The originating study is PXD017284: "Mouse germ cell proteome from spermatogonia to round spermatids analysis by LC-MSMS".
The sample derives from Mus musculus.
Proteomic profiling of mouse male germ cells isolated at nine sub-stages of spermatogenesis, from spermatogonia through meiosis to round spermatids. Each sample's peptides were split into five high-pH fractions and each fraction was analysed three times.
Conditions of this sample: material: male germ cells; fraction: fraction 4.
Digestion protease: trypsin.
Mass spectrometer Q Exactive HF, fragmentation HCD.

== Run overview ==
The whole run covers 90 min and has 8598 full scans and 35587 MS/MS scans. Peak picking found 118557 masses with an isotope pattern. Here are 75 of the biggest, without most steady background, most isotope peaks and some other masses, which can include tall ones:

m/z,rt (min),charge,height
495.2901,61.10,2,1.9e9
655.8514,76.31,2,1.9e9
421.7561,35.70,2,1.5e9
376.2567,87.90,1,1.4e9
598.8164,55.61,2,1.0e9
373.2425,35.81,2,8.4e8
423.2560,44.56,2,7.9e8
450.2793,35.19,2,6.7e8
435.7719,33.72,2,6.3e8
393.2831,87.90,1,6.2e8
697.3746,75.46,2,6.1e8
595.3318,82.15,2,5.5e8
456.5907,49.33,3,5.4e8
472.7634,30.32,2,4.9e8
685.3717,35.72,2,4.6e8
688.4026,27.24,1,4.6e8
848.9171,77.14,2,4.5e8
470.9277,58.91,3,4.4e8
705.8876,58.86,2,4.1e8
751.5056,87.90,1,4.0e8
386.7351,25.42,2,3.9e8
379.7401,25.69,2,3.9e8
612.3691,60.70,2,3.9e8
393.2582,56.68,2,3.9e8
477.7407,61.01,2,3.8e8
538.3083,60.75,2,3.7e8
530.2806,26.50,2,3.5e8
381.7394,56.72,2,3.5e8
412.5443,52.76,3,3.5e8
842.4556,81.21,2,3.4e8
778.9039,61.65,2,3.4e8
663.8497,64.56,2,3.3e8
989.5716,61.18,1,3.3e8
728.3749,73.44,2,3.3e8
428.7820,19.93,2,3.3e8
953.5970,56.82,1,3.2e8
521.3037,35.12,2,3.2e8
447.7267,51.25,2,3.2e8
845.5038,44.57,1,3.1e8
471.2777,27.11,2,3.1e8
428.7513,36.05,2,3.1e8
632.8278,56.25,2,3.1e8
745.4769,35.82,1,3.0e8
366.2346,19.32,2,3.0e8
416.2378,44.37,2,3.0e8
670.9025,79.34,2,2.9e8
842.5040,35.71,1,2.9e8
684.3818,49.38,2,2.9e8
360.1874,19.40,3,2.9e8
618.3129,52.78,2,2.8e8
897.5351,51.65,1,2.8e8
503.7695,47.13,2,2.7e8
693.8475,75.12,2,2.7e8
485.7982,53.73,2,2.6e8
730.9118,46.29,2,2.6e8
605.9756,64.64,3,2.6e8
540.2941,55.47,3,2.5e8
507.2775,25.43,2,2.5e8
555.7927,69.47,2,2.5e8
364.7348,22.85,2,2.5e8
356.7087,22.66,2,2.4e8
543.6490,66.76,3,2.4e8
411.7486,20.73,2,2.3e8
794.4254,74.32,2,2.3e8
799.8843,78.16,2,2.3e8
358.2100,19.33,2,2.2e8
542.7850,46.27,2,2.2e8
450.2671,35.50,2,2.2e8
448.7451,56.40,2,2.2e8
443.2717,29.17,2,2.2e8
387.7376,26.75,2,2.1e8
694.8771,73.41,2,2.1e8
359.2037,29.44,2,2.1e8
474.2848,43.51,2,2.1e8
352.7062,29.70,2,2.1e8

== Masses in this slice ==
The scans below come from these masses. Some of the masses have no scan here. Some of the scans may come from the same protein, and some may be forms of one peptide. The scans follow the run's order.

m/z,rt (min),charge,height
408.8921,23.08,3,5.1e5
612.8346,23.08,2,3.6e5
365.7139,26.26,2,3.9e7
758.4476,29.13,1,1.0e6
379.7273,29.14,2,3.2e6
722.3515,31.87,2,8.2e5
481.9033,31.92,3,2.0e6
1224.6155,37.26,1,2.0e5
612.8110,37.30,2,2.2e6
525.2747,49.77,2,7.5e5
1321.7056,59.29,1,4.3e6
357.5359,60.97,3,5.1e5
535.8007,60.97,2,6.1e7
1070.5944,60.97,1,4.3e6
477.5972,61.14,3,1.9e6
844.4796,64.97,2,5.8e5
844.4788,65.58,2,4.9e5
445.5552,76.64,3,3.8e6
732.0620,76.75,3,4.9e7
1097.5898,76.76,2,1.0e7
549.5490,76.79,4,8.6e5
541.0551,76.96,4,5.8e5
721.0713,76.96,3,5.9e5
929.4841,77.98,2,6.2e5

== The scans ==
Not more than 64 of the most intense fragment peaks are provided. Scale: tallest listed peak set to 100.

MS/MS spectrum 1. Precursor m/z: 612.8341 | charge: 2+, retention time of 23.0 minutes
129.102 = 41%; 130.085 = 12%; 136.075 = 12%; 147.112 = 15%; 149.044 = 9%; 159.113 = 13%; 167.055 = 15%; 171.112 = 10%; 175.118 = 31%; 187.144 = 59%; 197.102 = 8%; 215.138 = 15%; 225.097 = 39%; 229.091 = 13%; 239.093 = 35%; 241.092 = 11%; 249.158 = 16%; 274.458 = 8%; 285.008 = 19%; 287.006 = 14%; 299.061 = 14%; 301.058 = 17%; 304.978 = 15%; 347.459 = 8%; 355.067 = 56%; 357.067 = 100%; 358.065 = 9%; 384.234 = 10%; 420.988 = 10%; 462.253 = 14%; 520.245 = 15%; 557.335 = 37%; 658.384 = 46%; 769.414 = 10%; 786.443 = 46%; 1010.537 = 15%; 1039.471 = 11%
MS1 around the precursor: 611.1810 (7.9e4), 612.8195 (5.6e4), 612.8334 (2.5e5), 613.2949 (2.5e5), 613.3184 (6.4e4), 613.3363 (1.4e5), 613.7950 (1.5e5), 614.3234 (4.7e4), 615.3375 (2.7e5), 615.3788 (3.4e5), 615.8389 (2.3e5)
Interpreted peaks:
175.118,y1 +R
557.335,y5
658.384,y6 +T
786.443,y7 +Q
462.253,y8^2 +H
1010.537,y9 +S
215.138,b2 +TL
769.414,y7-NH3
187.144,a2
Rank 1: TLSHQTPLTAR (confidence 99%)

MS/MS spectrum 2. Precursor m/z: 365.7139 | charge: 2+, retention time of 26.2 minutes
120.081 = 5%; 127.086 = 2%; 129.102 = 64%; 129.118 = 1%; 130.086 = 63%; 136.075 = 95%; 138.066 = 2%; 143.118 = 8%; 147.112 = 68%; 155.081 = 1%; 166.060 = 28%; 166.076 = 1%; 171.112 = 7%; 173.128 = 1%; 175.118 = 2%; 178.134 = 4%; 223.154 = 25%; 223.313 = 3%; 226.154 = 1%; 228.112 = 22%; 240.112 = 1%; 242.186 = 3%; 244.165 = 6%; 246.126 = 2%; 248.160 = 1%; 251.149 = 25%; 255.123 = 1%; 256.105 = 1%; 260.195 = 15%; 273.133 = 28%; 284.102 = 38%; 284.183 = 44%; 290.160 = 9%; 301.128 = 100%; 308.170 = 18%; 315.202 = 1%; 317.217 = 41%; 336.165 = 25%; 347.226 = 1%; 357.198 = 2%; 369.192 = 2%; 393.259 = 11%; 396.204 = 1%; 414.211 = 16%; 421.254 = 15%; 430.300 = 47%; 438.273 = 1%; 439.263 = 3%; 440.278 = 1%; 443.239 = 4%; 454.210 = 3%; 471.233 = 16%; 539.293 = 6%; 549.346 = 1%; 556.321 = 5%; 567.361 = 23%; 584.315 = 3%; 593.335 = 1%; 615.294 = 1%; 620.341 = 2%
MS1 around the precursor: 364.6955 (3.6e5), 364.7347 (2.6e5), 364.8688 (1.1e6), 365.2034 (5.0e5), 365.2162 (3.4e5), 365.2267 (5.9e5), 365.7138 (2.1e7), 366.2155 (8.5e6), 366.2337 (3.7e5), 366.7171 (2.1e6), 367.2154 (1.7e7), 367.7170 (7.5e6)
Interpreted peaks:
147.112,y1 +K
317.217,y3 +VA
430.300,y4 +L
244.165,y5^2 +G
301.128,b3 +GWG
414.211,b4 +L
584.315,b6 +VA
129.102,y1-H2O
130.086,y1-NH3
396.204,b4-H2O
273.133,a3
556.321,a6
357.198,p-NH3^2
143.118,int GL-CO
171.112,int GL
Rank 1: GWGLVAK (confidence 55%); else anything else (confidence 45%)

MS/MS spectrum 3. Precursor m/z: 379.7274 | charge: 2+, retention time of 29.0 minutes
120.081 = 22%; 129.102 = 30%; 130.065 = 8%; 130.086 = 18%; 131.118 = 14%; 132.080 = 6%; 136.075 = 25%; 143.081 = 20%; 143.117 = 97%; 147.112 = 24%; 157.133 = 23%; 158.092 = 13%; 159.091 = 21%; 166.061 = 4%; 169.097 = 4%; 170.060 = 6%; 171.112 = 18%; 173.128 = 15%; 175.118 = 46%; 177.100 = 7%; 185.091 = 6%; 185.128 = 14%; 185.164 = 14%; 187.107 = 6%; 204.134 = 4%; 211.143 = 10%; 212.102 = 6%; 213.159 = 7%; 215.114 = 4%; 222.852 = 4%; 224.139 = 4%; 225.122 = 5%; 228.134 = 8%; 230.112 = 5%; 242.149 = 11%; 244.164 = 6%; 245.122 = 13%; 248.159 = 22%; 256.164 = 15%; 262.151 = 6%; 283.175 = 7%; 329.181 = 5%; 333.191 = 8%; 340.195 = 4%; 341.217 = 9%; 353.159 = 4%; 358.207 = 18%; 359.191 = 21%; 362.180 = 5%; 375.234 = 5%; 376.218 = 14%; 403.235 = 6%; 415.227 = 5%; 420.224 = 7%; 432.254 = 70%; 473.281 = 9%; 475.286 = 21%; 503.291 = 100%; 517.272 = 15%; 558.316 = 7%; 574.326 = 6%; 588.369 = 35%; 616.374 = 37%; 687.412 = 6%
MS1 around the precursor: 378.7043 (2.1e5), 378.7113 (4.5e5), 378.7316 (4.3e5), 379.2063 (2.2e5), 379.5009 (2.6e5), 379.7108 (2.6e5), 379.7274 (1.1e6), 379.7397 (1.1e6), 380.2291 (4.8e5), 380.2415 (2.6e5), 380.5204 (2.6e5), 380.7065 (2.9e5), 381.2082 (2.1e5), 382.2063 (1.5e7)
Interpreted peaks:
175.118,y1 +R
262.151,y2 +S
375.234,y3 +L
432.254,y4 +G
503.291,y5 +A
616.374,y6 +L
687.412,y7 +A
143.081,b2 +AA
256.164,b3 +L
158.092,y1-NH3
245.122,y2-NH3
358.207,y3-NH3
415.227,y4-NH3
242.149,int LAG
329.181,int AGLS
Rank 1: AALAGLSR (confidence 99%)

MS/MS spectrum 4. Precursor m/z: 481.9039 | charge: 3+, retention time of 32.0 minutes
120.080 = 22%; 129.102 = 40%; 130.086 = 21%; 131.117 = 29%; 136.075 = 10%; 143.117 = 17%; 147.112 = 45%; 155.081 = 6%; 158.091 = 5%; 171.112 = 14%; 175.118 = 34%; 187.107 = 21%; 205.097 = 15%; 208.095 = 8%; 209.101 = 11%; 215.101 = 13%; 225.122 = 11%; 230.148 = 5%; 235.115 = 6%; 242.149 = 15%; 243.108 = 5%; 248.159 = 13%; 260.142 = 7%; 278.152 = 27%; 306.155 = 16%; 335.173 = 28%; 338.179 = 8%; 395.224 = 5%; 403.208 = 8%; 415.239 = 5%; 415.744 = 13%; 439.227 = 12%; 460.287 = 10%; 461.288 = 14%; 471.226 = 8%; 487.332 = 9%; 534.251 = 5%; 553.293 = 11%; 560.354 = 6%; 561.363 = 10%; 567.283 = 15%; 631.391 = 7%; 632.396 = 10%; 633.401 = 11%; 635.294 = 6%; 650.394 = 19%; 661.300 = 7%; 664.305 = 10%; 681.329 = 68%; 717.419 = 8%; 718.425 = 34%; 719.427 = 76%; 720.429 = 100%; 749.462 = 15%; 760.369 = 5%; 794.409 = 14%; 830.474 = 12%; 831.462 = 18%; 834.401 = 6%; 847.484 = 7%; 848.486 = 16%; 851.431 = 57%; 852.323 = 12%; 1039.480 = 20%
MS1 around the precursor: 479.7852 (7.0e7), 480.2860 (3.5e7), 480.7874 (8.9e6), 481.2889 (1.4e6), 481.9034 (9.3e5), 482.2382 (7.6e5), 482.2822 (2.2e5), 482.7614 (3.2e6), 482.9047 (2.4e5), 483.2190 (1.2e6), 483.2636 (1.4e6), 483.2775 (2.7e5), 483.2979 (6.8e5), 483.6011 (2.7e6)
Interpreted peaks:
147.112,y1 +K
248.159,y2 +T
395.224,y3 +F
553.293,y5 +AS
1039.480,y10
760.369,b8
129.102,y1-H2O
130.086,y1-NH3
230.148,y2-H2O
664.305,y13-NH3^2
120.080,immonium F
Rank 1: VPAHPSGNMASFTK (confidence 90%)

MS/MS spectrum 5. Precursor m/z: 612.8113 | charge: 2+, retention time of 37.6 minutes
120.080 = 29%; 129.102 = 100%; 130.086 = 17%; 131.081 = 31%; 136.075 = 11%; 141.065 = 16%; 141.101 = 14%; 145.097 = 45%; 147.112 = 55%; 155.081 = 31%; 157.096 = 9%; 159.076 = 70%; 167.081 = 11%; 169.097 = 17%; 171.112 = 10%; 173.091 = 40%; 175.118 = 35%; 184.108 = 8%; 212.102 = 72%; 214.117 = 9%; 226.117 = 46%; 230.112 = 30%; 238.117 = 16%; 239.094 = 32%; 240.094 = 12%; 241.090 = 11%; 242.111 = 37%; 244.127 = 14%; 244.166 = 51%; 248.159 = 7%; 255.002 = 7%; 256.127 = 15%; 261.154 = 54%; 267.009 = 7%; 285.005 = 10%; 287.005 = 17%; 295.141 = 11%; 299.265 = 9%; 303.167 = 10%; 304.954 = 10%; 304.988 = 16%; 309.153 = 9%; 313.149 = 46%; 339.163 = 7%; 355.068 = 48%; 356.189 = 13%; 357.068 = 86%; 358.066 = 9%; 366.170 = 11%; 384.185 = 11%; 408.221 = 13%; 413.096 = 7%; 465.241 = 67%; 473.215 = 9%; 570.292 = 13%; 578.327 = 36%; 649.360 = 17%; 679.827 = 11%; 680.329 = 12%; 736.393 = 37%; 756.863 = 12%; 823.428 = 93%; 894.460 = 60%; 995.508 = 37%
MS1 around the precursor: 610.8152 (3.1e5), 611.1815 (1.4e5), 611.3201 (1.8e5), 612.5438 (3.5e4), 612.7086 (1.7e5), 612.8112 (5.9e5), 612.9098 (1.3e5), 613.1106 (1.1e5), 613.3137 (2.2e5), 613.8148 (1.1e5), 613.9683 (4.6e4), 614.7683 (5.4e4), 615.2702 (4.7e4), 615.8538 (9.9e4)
Interpreted peaks:
147.112,y1 +K
261.154,y2 +N
408.221,y3 +F
465.241,y4 +G
578.327,y5 +L
649.360,y6 +A
736.393,y7 +S
823.428,y8 +S
894.460,y9 +A
995.508,y10 +T
159.076,b2 +AS
230.112,b3 +A
129.102,y1-H2O
130.086,y1-NH3
244.127,y2-NH3
141.065,b2-H2O
212.102,b3-H2O
313.149,b4-H2O
384.185,b5-H2O
131.081,a2
145.097,int AT-CO
155.081,int AT-H2O
171.112,int LG
173.091,int AT
120.080,immonium F
Rank 1: ASATASSALGFNK (confidence 99%)

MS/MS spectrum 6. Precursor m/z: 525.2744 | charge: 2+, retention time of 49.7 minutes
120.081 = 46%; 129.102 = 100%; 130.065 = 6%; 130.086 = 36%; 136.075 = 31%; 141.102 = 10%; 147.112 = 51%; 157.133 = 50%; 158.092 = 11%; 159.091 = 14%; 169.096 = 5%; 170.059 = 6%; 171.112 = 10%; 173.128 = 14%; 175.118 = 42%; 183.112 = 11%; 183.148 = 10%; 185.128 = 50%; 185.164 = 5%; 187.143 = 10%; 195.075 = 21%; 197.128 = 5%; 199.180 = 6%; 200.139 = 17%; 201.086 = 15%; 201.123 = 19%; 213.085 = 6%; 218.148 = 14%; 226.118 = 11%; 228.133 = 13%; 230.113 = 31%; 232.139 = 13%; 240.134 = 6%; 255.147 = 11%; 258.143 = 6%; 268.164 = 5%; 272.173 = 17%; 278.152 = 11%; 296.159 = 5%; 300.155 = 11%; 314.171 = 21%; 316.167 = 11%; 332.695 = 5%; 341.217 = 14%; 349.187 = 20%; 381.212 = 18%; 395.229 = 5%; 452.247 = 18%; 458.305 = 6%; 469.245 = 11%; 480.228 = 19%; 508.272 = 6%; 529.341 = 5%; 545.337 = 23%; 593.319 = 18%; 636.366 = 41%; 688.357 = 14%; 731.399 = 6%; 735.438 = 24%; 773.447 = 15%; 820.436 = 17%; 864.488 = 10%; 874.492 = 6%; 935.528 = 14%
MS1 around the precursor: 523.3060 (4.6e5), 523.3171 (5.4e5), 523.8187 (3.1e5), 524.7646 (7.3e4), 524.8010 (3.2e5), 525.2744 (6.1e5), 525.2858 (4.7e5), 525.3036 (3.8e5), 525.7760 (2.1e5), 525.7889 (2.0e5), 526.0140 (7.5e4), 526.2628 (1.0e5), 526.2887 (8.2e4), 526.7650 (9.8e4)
Interpreted peaks:
147.112,y1 +K
278.152,y2 +M
349.187,y3 +A
480.228,y4 +M
593.319,y5 +I
820.436,y7 +NI
230.113,b2 +TQ
129.102,y1-H2O
130.086,y1-NH3
213.085,b2-NH3
Rank 1: TQNIIMAMK (confidence 99%)

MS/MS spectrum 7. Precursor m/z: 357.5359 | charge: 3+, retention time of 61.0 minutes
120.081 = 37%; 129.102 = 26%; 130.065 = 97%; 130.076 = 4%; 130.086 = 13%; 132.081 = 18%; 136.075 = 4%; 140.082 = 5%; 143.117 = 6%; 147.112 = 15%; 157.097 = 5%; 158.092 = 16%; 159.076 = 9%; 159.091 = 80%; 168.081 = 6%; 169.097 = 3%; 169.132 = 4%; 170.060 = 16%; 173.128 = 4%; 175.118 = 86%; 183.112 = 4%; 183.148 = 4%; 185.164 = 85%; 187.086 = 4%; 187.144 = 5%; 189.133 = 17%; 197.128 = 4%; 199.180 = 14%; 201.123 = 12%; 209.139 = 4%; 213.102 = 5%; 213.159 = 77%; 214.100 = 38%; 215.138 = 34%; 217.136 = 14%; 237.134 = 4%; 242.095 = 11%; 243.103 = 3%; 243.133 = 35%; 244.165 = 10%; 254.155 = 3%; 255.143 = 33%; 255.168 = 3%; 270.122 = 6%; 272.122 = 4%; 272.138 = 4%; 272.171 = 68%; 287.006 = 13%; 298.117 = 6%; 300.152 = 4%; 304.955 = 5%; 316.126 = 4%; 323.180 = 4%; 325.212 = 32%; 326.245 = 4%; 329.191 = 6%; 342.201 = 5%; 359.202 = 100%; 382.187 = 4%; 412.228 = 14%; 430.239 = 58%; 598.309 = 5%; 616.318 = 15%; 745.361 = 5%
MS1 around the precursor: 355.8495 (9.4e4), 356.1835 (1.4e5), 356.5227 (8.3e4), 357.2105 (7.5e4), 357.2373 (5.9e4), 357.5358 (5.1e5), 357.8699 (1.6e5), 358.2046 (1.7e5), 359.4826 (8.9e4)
Interpreted peaks:
175.118,y1 +R
272.171,y2 +P
359.202,y3 +S
430.239,y4 +A
616.318,y5 +W
745.361,y6 +E
213.159,b2 +IV
326.245,b3 +L
158.092,y1-NH3
255.143,y2-NH3
412.228,y4-H2O
598.309,y5-H2O
300.152,y5-NH3^2
185.164,a2
159.076,int AS
215.138,int LE-CO
243.133,int LE
298.117,int EW-H2O
316.126,int EW
342.201,int VLE
159.091,immonium W
Rank 1: IVLEWASPR (confidence 99%)

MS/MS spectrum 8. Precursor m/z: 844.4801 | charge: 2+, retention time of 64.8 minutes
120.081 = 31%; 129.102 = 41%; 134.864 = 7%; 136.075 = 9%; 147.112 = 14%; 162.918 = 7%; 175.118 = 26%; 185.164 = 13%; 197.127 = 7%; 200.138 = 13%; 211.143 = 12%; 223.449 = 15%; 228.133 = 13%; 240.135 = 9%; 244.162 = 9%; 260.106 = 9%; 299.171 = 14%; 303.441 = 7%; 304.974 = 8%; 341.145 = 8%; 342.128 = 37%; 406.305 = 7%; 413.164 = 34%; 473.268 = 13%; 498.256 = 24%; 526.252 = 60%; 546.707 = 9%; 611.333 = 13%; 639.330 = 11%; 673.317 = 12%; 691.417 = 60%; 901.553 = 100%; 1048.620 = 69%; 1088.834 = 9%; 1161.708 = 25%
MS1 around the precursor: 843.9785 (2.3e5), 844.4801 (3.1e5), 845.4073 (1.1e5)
Interpreted peaks:
147.112,y1 +K
244.162,y2 +P
691.417,y6
901.553,y8 +PL
1048.620,y9 +F
1161.708,y10 +I
211.143,b2 +LP
526.252,b5 +EDA
639.330,b6 +I
129.102,y1-H2O
498.256,a5
611.333,a6
342.128,int PED
413.164,int PEDA
673.317,int PEDAIF
120.081,immonium F
Rank 1: LPEDAIFPLPPPRPK at M+1 (confidence 99%)

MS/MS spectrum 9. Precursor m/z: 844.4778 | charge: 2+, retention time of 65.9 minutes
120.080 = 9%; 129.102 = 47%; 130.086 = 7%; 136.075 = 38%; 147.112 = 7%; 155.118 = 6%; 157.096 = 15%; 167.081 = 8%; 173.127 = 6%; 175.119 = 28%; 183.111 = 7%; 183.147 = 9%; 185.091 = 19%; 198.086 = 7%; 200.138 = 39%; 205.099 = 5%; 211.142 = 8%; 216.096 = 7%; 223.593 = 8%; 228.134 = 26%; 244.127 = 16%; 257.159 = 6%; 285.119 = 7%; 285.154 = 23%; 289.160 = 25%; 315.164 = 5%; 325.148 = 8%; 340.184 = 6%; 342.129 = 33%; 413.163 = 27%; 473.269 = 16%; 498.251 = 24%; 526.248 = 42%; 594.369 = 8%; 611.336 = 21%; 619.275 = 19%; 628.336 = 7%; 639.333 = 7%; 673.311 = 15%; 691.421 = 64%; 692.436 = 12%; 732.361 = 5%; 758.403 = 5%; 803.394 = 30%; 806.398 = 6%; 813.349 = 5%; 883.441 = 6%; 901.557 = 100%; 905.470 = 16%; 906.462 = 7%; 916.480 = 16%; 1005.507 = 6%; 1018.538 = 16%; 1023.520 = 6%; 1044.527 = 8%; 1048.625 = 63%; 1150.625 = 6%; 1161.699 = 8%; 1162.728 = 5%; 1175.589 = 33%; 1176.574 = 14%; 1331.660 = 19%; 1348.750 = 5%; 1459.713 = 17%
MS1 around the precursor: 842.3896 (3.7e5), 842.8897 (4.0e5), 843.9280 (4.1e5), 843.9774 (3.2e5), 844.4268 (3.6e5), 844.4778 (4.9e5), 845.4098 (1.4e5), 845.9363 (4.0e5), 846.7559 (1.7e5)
Interpreted peaks:
147.112,y1 +K
594.369,y5
691.421,y6 +P
901.557,y8 +PL
1048.625,y9 +F
1161.699,y10 +I
211.142,b2 +LP
340.184,b3 +E
526.248,b5 +DA
639.333,b6 +I
883.441,b8 +FP
129.102,y1-H2O
130.086,y1-NH3
183.147,a2
498.251,a5
611.336,a6
342.129,int PED
413.163,int PEDA
673.311,int PEDAIF
120.080,immonium F
Rank 1: LPEDAIFPLPPPRPK at M+1 (confidence 99%)

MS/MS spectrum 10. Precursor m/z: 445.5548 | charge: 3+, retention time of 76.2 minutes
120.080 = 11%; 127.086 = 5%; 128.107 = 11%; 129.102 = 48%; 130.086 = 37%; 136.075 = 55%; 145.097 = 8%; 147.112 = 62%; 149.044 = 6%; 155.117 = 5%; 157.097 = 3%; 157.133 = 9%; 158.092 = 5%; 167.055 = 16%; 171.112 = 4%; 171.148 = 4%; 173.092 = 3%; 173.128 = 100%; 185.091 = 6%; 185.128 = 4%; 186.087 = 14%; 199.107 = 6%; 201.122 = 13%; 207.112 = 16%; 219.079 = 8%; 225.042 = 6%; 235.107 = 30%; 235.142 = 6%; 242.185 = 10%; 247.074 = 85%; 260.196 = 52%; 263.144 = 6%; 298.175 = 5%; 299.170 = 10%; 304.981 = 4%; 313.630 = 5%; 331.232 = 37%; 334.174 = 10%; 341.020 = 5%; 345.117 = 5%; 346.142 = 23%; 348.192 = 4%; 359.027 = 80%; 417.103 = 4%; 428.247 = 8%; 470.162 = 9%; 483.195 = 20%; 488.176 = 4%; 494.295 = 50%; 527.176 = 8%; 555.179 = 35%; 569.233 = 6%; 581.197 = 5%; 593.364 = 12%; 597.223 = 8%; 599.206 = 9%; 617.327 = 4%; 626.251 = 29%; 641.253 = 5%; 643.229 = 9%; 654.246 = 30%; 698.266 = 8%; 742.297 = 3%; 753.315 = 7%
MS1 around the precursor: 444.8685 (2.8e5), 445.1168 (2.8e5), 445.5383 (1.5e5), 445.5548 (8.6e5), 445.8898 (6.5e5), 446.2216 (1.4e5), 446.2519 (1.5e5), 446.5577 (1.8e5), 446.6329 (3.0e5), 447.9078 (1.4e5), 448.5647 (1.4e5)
Interpreted peaks:
147.112,y1 +K
260.196,y2 +L
331.232,y3 +A
494.295,y4 +Y
593.364,y5 +V
201.122,b2 +TV
643.229,b6
742.297,b7 +V
129.102,y1-H2O
130.086,y1-NH3
242.185,y2-H2O
173.128,a2
334.174,int VYA
348.192,int YAL
136.075,immonium Y
Rank 1: TVTAMDVVYALK with an aluminium ion in place of three protons (+23.958 Da) (unlocalised) (confidence 90%)

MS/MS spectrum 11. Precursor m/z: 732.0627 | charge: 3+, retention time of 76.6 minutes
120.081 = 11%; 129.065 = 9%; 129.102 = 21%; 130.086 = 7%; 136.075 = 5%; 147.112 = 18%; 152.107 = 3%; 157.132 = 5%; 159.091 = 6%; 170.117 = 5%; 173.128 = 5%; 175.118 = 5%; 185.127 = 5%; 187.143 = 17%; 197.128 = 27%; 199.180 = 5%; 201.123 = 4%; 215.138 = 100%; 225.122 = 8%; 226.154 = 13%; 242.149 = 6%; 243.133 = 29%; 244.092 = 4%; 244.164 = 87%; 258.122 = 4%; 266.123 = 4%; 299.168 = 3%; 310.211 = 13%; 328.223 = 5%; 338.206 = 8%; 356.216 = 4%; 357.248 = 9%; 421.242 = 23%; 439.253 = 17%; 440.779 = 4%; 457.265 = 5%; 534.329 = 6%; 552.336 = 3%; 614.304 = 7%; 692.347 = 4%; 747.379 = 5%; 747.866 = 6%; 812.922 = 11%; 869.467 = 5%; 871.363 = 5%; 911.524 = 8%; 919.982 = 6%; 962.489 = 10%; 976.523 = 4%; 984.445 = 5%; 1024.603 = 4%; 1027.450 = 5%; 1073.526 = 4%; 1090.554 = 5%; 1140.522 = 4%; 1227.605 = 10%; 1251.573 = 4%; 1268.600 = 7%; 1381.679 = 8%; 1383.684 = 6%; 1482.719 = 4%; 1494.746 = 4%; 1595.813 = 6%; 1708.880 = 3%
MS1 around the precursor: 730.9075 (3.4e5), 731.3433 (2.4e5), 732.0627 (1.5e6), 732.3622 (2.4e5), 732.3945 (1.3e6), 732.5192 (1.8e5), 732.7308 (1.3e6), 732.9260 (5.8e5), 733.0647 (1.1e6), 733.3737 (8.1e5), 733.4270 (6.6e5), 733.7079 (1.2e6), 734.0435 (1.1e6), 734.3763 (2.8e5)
Interpreted peaks:
147.112,y1 +K
244.164,y2 +P
357.248,y3 +I
962.489,y9
1090.554,y10 +Q
1227.605,y11 +H
614.304,y11^2
1383.684,y13 +GV
692.347,y13^2
812.922,y15^2 +LQ
869.467,y16^2 +L
919.982,y17^2 +T
976.523,y18^2 +L
243.133,b2 +EI
356.216,b3 +L
457.265,b4 +T
129.102,y1-H2O
130.086,y1-NH3
226.154,y2-H2O
1073.526,y10-NH3
747.379,y14-H2O^2
747.866,y14-NH3^2
225.122,b2-H2O
338.206,b3-H2O
439.253,b4-H2O
552.336,b5-H2O
215.138,a2
328.223,a3
242.149,int LQ
244.092,int QD
266.123,int HQ
299.168,int LQG
120.081,immonium F
Rank 1: EILTLLQGVHQGTGFQDIPK (confidence 99%)

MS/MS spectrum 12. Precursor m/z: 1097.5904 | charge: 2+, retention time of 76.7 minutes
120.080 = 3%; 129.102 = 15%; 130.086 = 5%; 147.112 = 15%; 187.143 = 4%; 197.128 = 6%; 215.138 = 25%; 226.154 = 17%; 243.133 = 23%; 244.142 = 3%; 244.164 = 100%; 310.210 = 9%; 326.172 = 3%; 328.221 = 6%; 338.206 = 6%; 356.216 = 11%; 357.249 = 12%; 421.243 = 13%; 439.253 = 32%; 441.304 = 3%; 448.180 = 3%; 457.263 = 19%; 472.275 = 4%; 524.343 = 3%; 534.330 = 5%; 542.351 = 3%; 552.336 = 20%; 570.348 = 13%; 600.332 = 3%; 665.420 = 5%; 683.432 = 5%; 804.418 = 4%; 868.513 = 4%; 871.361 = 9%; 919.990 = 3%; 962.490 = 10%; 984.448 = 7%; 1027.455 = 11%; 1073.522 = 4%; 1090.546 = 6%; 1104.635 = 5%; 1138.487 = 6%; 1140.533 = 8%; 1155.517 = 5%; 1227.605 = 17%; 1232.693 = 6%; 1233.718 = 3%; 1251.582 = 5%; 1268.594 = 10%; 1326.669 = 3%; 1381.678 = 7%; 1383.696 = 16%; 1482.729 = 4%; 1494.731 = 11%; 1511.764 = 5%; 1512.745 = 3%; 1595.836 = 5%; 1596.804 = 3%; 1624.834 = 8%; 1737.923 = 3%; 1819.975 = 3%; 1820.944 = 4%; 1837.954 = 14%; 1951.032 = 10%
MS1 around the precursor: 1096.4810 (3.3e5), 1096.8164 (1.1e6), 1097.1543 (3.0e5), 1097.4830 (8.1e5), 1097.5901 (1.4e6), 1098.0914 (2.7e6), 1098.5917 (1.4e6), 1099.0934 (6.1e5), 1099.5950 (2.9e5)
Same neutral mass as scan 11, at another charge and at about the same time. Shared peaks include that scan's y1, y2, y3, y9, y10, y11, y13 and y17^2.
Interpreted peaks:
147.112,y1 +K
244.164,y2 +P
357.249,y3 +I
472.275,y4 +D
600.332,y5 +Q
804.418,y7 +GF
962.490,y9 +GT
1090.546,y10 +Q
1227.605,y11 +H
1326.669,y12 +V
1383.696,y13 +G
1511.764,y14 +Q
1624.834,y15 +L
1737.923,y16 +L
919.990,y17^2 +T
243.133,b2 +EI
356.216,b3 +L
457.263,b4 +T
570.348,b5 +L
683.432,b6 +L
868.513,b8 +QG
1104.635,b10 +VH
1232.693,b11 +Q
1951.032,b18
129.102,y1-H2O
130.086,y1-NH3
226.154,y2-H2O
1073.522,y10-NH3
1494.731,y14-NH3
338.206,b3-H2O
439.253,b4-H2O
552.336,b5-H2O
665.420,b6-H2O
215.138,a2
328.221,a3
542.351,a5
326.172,int DIP
441.304,int ILTL
448.180,int GFQD
120.080,immonium F
Rank 1: EILTLLQGVHQGTGFQDIPK (confidence 99%)

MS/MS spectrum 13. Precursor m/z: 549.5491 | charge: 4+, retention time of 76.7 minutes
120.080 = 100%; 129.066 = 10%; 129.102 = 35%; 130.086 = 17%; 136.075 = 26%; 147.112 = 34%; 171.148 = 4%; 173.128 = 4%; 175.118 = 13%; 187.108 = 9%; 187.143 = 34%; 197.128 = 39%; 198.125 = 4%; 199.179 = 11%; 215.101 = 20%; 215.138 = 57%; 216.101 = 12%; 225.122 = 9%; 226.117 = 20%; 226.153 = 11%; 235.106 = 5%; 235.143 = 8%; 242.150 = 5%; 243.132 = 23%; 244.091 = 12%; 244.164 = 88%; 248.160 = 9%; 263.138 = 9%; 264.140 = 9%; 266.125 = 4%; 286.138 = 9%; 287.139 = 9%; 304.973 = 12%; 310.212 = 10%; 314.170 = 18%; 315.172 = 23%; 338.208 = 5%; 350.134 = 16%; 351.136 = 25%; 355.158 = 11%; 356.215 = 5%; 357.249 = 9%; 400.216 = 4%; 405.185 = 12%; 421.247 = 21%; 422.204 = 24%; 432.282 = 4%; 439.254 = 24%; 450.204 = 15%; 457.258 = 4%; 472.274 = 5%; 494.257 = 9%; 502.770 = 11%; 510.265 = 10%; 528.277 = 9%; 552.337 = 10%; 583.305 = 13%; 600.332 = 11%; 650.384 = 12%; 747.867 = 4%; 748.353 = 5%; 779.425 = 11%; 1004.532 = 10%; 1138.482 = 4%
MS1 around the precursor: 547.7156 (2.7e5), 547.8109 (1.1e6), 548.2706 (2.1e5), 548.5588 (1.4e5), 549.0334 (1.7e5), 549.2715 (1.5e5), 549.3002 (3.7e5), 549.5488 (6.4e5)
Interpreted peaks:
147.112,y1 +K
244.164,y2 +P
357.249,y3 +I
472.274,y4 +D
600.332,y5 +Q
243.132,b2 +EI
356.215,b3 +L
457.258,b4 +T
129.102,y1-H2O
130.086,y1-NH3
226.153,y2-H2O
583.305,y5-NH3
747.867,y14-NH3^2
225.122,b2-H2O
338.208,b3-H2O
439.254,b4-H2O
552.337,b5-H2O
215.138,a2
242.150,int LQ
244.091,int QD
266.125,int HQ
120.080,immonium F
Rank 1: EILTLLQGVHQGTGFQDIPK at M+1 (confidence 90%)

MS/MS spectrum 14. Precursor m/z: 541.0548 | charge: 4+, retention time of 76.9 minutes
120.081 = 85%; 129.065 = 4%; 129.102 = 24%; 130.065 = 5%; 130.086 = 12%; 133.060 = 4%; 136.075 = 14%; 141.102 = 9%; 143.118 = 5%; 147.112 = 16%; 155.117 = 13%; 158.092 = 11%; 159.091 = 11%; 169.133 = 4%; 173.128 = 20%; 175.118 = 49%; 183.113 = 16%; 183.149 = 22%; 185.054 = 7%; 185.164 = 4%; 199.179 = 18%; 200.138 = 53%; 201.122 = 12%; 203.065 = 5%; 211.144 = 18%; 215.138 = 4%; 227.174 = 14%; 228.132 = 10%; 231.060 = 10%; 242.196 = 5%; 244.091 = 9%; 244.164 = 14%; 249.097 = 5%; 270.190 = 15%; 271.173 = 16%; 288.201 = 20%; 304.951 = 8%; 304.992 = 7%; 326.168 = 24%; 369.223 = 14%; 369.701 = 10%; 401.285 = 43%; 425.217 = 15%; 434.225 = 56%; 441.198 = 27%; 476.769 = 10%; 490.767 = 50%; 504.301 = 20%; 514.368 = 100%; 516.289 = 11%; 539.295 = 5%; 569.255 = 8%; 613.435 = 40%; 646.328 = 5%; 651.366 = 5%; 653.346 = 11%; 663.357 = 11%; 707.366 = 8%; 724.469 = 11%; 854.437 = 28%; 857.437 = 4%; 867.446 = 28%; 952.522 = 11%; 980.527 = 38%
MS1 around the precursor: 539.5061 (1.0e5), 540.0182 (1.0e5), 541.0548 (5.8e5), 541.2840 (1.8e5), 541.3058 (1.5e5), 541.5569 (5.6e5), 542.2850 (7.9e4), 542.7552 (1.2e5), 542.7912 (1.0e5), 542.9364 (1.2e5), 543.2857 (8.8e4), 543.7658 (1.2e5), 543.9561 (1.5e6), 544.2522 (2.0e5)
Interpreted peaks:
175.118,y1 +R
288.201,y2 +L
401.285,y3 +L
514.368,y4 +I
613.435,y5 +V
270.190,b2 +RI
504.301,b4 +PH
651.366,b5 +F
369.701,b6^2 +S
867.446,b7 +E
434.225,b7^2
980.527,b8 +L
490.767,b8^2
539.295,b9^2 +P
653.346,b11^2 +LD
158.092,y1-NH3
271.173,y2-NH3
724.469,y6-NH3
425.217,b7-H2O^2
242.196,a2
183.149,int IP-CO
199.179,int IL-CO
200.138,int QV-CO
203.065,int DD-CO
211.144,int IP
227.174,int IL
228.132,int QV
231.060,int DD
244.091,int DQ
326.168,int PLD
441.198,int PLDD
569.255,int PLDDQ
120.081,immonium F
Rank 1: RIPHFSELPLDDQVILLR (confidence 99%)

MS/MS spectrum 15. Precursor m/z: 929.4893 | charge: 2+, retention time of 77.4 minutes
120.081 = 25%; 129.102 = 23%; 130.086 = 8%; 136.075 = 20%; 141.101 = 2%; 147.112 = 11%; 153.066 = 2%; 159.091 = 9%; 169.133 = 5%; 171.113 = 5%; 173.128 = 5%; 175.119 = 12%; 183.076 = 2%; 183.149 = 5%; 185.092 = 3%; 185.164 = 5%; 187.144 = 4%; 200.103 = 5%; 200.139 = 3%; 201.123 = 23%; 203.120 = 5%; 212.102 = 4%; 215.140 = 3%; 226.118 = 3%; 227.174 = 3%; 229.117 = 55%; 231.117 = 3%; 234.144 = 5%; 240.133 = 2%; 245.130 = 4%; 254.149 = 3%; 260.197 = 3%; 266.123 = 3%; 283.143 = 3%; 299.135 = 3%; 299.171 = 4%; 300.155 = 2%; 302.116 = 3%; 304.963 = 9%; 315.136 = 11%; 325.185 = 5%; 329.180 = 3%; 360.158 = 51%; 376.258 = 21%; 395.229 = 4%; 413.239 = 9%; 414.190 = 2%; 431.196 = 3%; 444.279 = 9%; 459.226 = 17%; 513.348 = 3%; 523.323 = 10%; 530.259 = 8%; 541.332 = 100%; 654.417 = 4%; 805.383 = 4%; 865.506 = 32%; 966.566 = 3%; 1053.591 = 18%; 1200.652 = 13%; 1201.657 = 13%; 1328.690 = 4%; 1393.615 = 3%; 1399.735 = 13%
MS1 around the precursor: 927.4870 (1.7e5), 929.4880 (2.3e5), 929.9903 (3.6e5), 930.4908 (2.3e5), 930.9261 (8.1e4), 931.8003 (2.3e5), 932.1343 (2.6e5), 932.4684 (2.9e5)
Interpreted peaks:
147.112,y1 +K
260.197,y2 +L
444.279,y4 +PS
541.332,y5 +P
654.417,y6 +L
865.506,y8 +PN
966.566,y9 +T
1053.591,y10 +S
1200.652,y11 +F
1399.735,y13 +AQ
229.117,b2 +DL
360.158,b3 +M
459.226,b4 +V
530.259,b5 +A
805.383,b7 +QF
129.102,y1-H2O
130.086,y1-NH3
523.323,y5-H2O
201.123,a2
171.113,int VA
185.092,int PS
200.103,int AQ
203.120,int MV-CO
212.102,int PN
231.117,int MV
245.130,int LM
299.171,int VAQ
325.185,int PNL
395.229,int LPPS
120.081,immonium F
1201.657,y11 iso1
Rank 1: DLMVAQFSTPNLPPSLK (confidence 99%)

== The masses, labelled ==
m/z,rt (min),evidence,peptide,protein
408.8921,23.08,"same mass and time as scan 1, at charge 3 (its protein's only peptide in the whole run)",TLSHQTPLTAR,Rasl12 (rests on one peptide)
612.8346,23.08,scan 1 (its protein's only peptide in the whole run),TLSHQTPLTAR,Rasl12 (rests on one peptide)
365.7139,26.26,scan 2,GWGLVAK (uncertain),"Nsd2, if the peptide is right"
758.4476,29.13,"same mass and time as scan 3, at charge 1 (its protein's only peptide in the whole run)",AALAGLSR,Ighmbp2 (rests on one peptide)
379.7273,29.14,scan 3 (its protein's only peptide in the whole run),AALAGLSR,Ighmbp2 (rests on one peptide)
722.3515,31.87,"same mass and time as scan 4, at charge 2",VPAHPSGNMASFTK,Rxra
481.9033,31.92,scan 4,VPAHPSGNMASFTK,Rxra
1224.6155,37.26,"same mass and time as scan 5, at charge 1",ASATASSALGFNK,Nsd2
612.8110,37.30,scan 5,ASATASSALGFNK,Nsd2
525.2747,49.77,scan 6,TQNIIMAMK,Unc13b
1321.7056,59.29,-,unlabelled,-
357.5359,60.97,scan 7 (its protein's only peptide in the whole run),IVLEWASPR,Asz1 (rests on one peptide)
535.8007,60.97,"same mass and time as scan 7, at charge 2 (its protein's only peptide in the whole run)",IVLEWASPR,Asz1 (rests on one peptide)
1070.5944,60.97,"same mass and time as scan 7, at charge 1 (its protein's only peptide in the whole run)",IVLEWASPR,Asz1 (rests on one peptide)
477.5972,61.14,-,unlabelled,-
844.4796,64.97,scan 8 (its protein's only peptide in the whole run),LPEDAIFPLPPPRPK at M+1,Gga1 (rests on one peptide)
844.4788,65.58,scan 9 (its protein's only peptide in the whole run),LPEDAIFPLPPPRPK at M+1,Gga1 (rests on one peptide)
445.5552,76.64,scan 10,"TVTAMDVVYALK plus an aluminium ion in place of three protons (+23.958 Da), site not determined",H4c1
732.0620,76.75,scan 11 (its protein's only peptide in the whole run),EILTLLQGVHQGTGFQDIPK,Tsn (rests on one peptide)
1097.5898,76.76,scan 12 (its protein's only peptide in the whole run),EILTLLQGVHQGTGFQDIPK,Tsn (rests on one peptide)
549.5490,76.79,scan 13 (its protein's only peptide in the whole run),EILTLLQGVHQGTGFQDIPK at M+1,Tsn (rests on one peptide)
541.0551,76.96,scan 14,RIPHFSELPLDDQVILLR,Rxra
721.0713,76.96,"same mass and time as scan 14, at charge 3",RIPHFSELPLDDQVILLR,Rxra
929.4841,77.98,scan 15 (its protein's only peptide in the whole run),DLMVAQFSTPNLPPSLK,Apeh (rests on one peptide)

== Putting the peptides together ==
- Scans 4 and 14: 2 peptides of Retinoic acid receptor RXR-alpha (Rxra, P28700). These scans cover residues 124-137 and 290-307 of its 467 residues.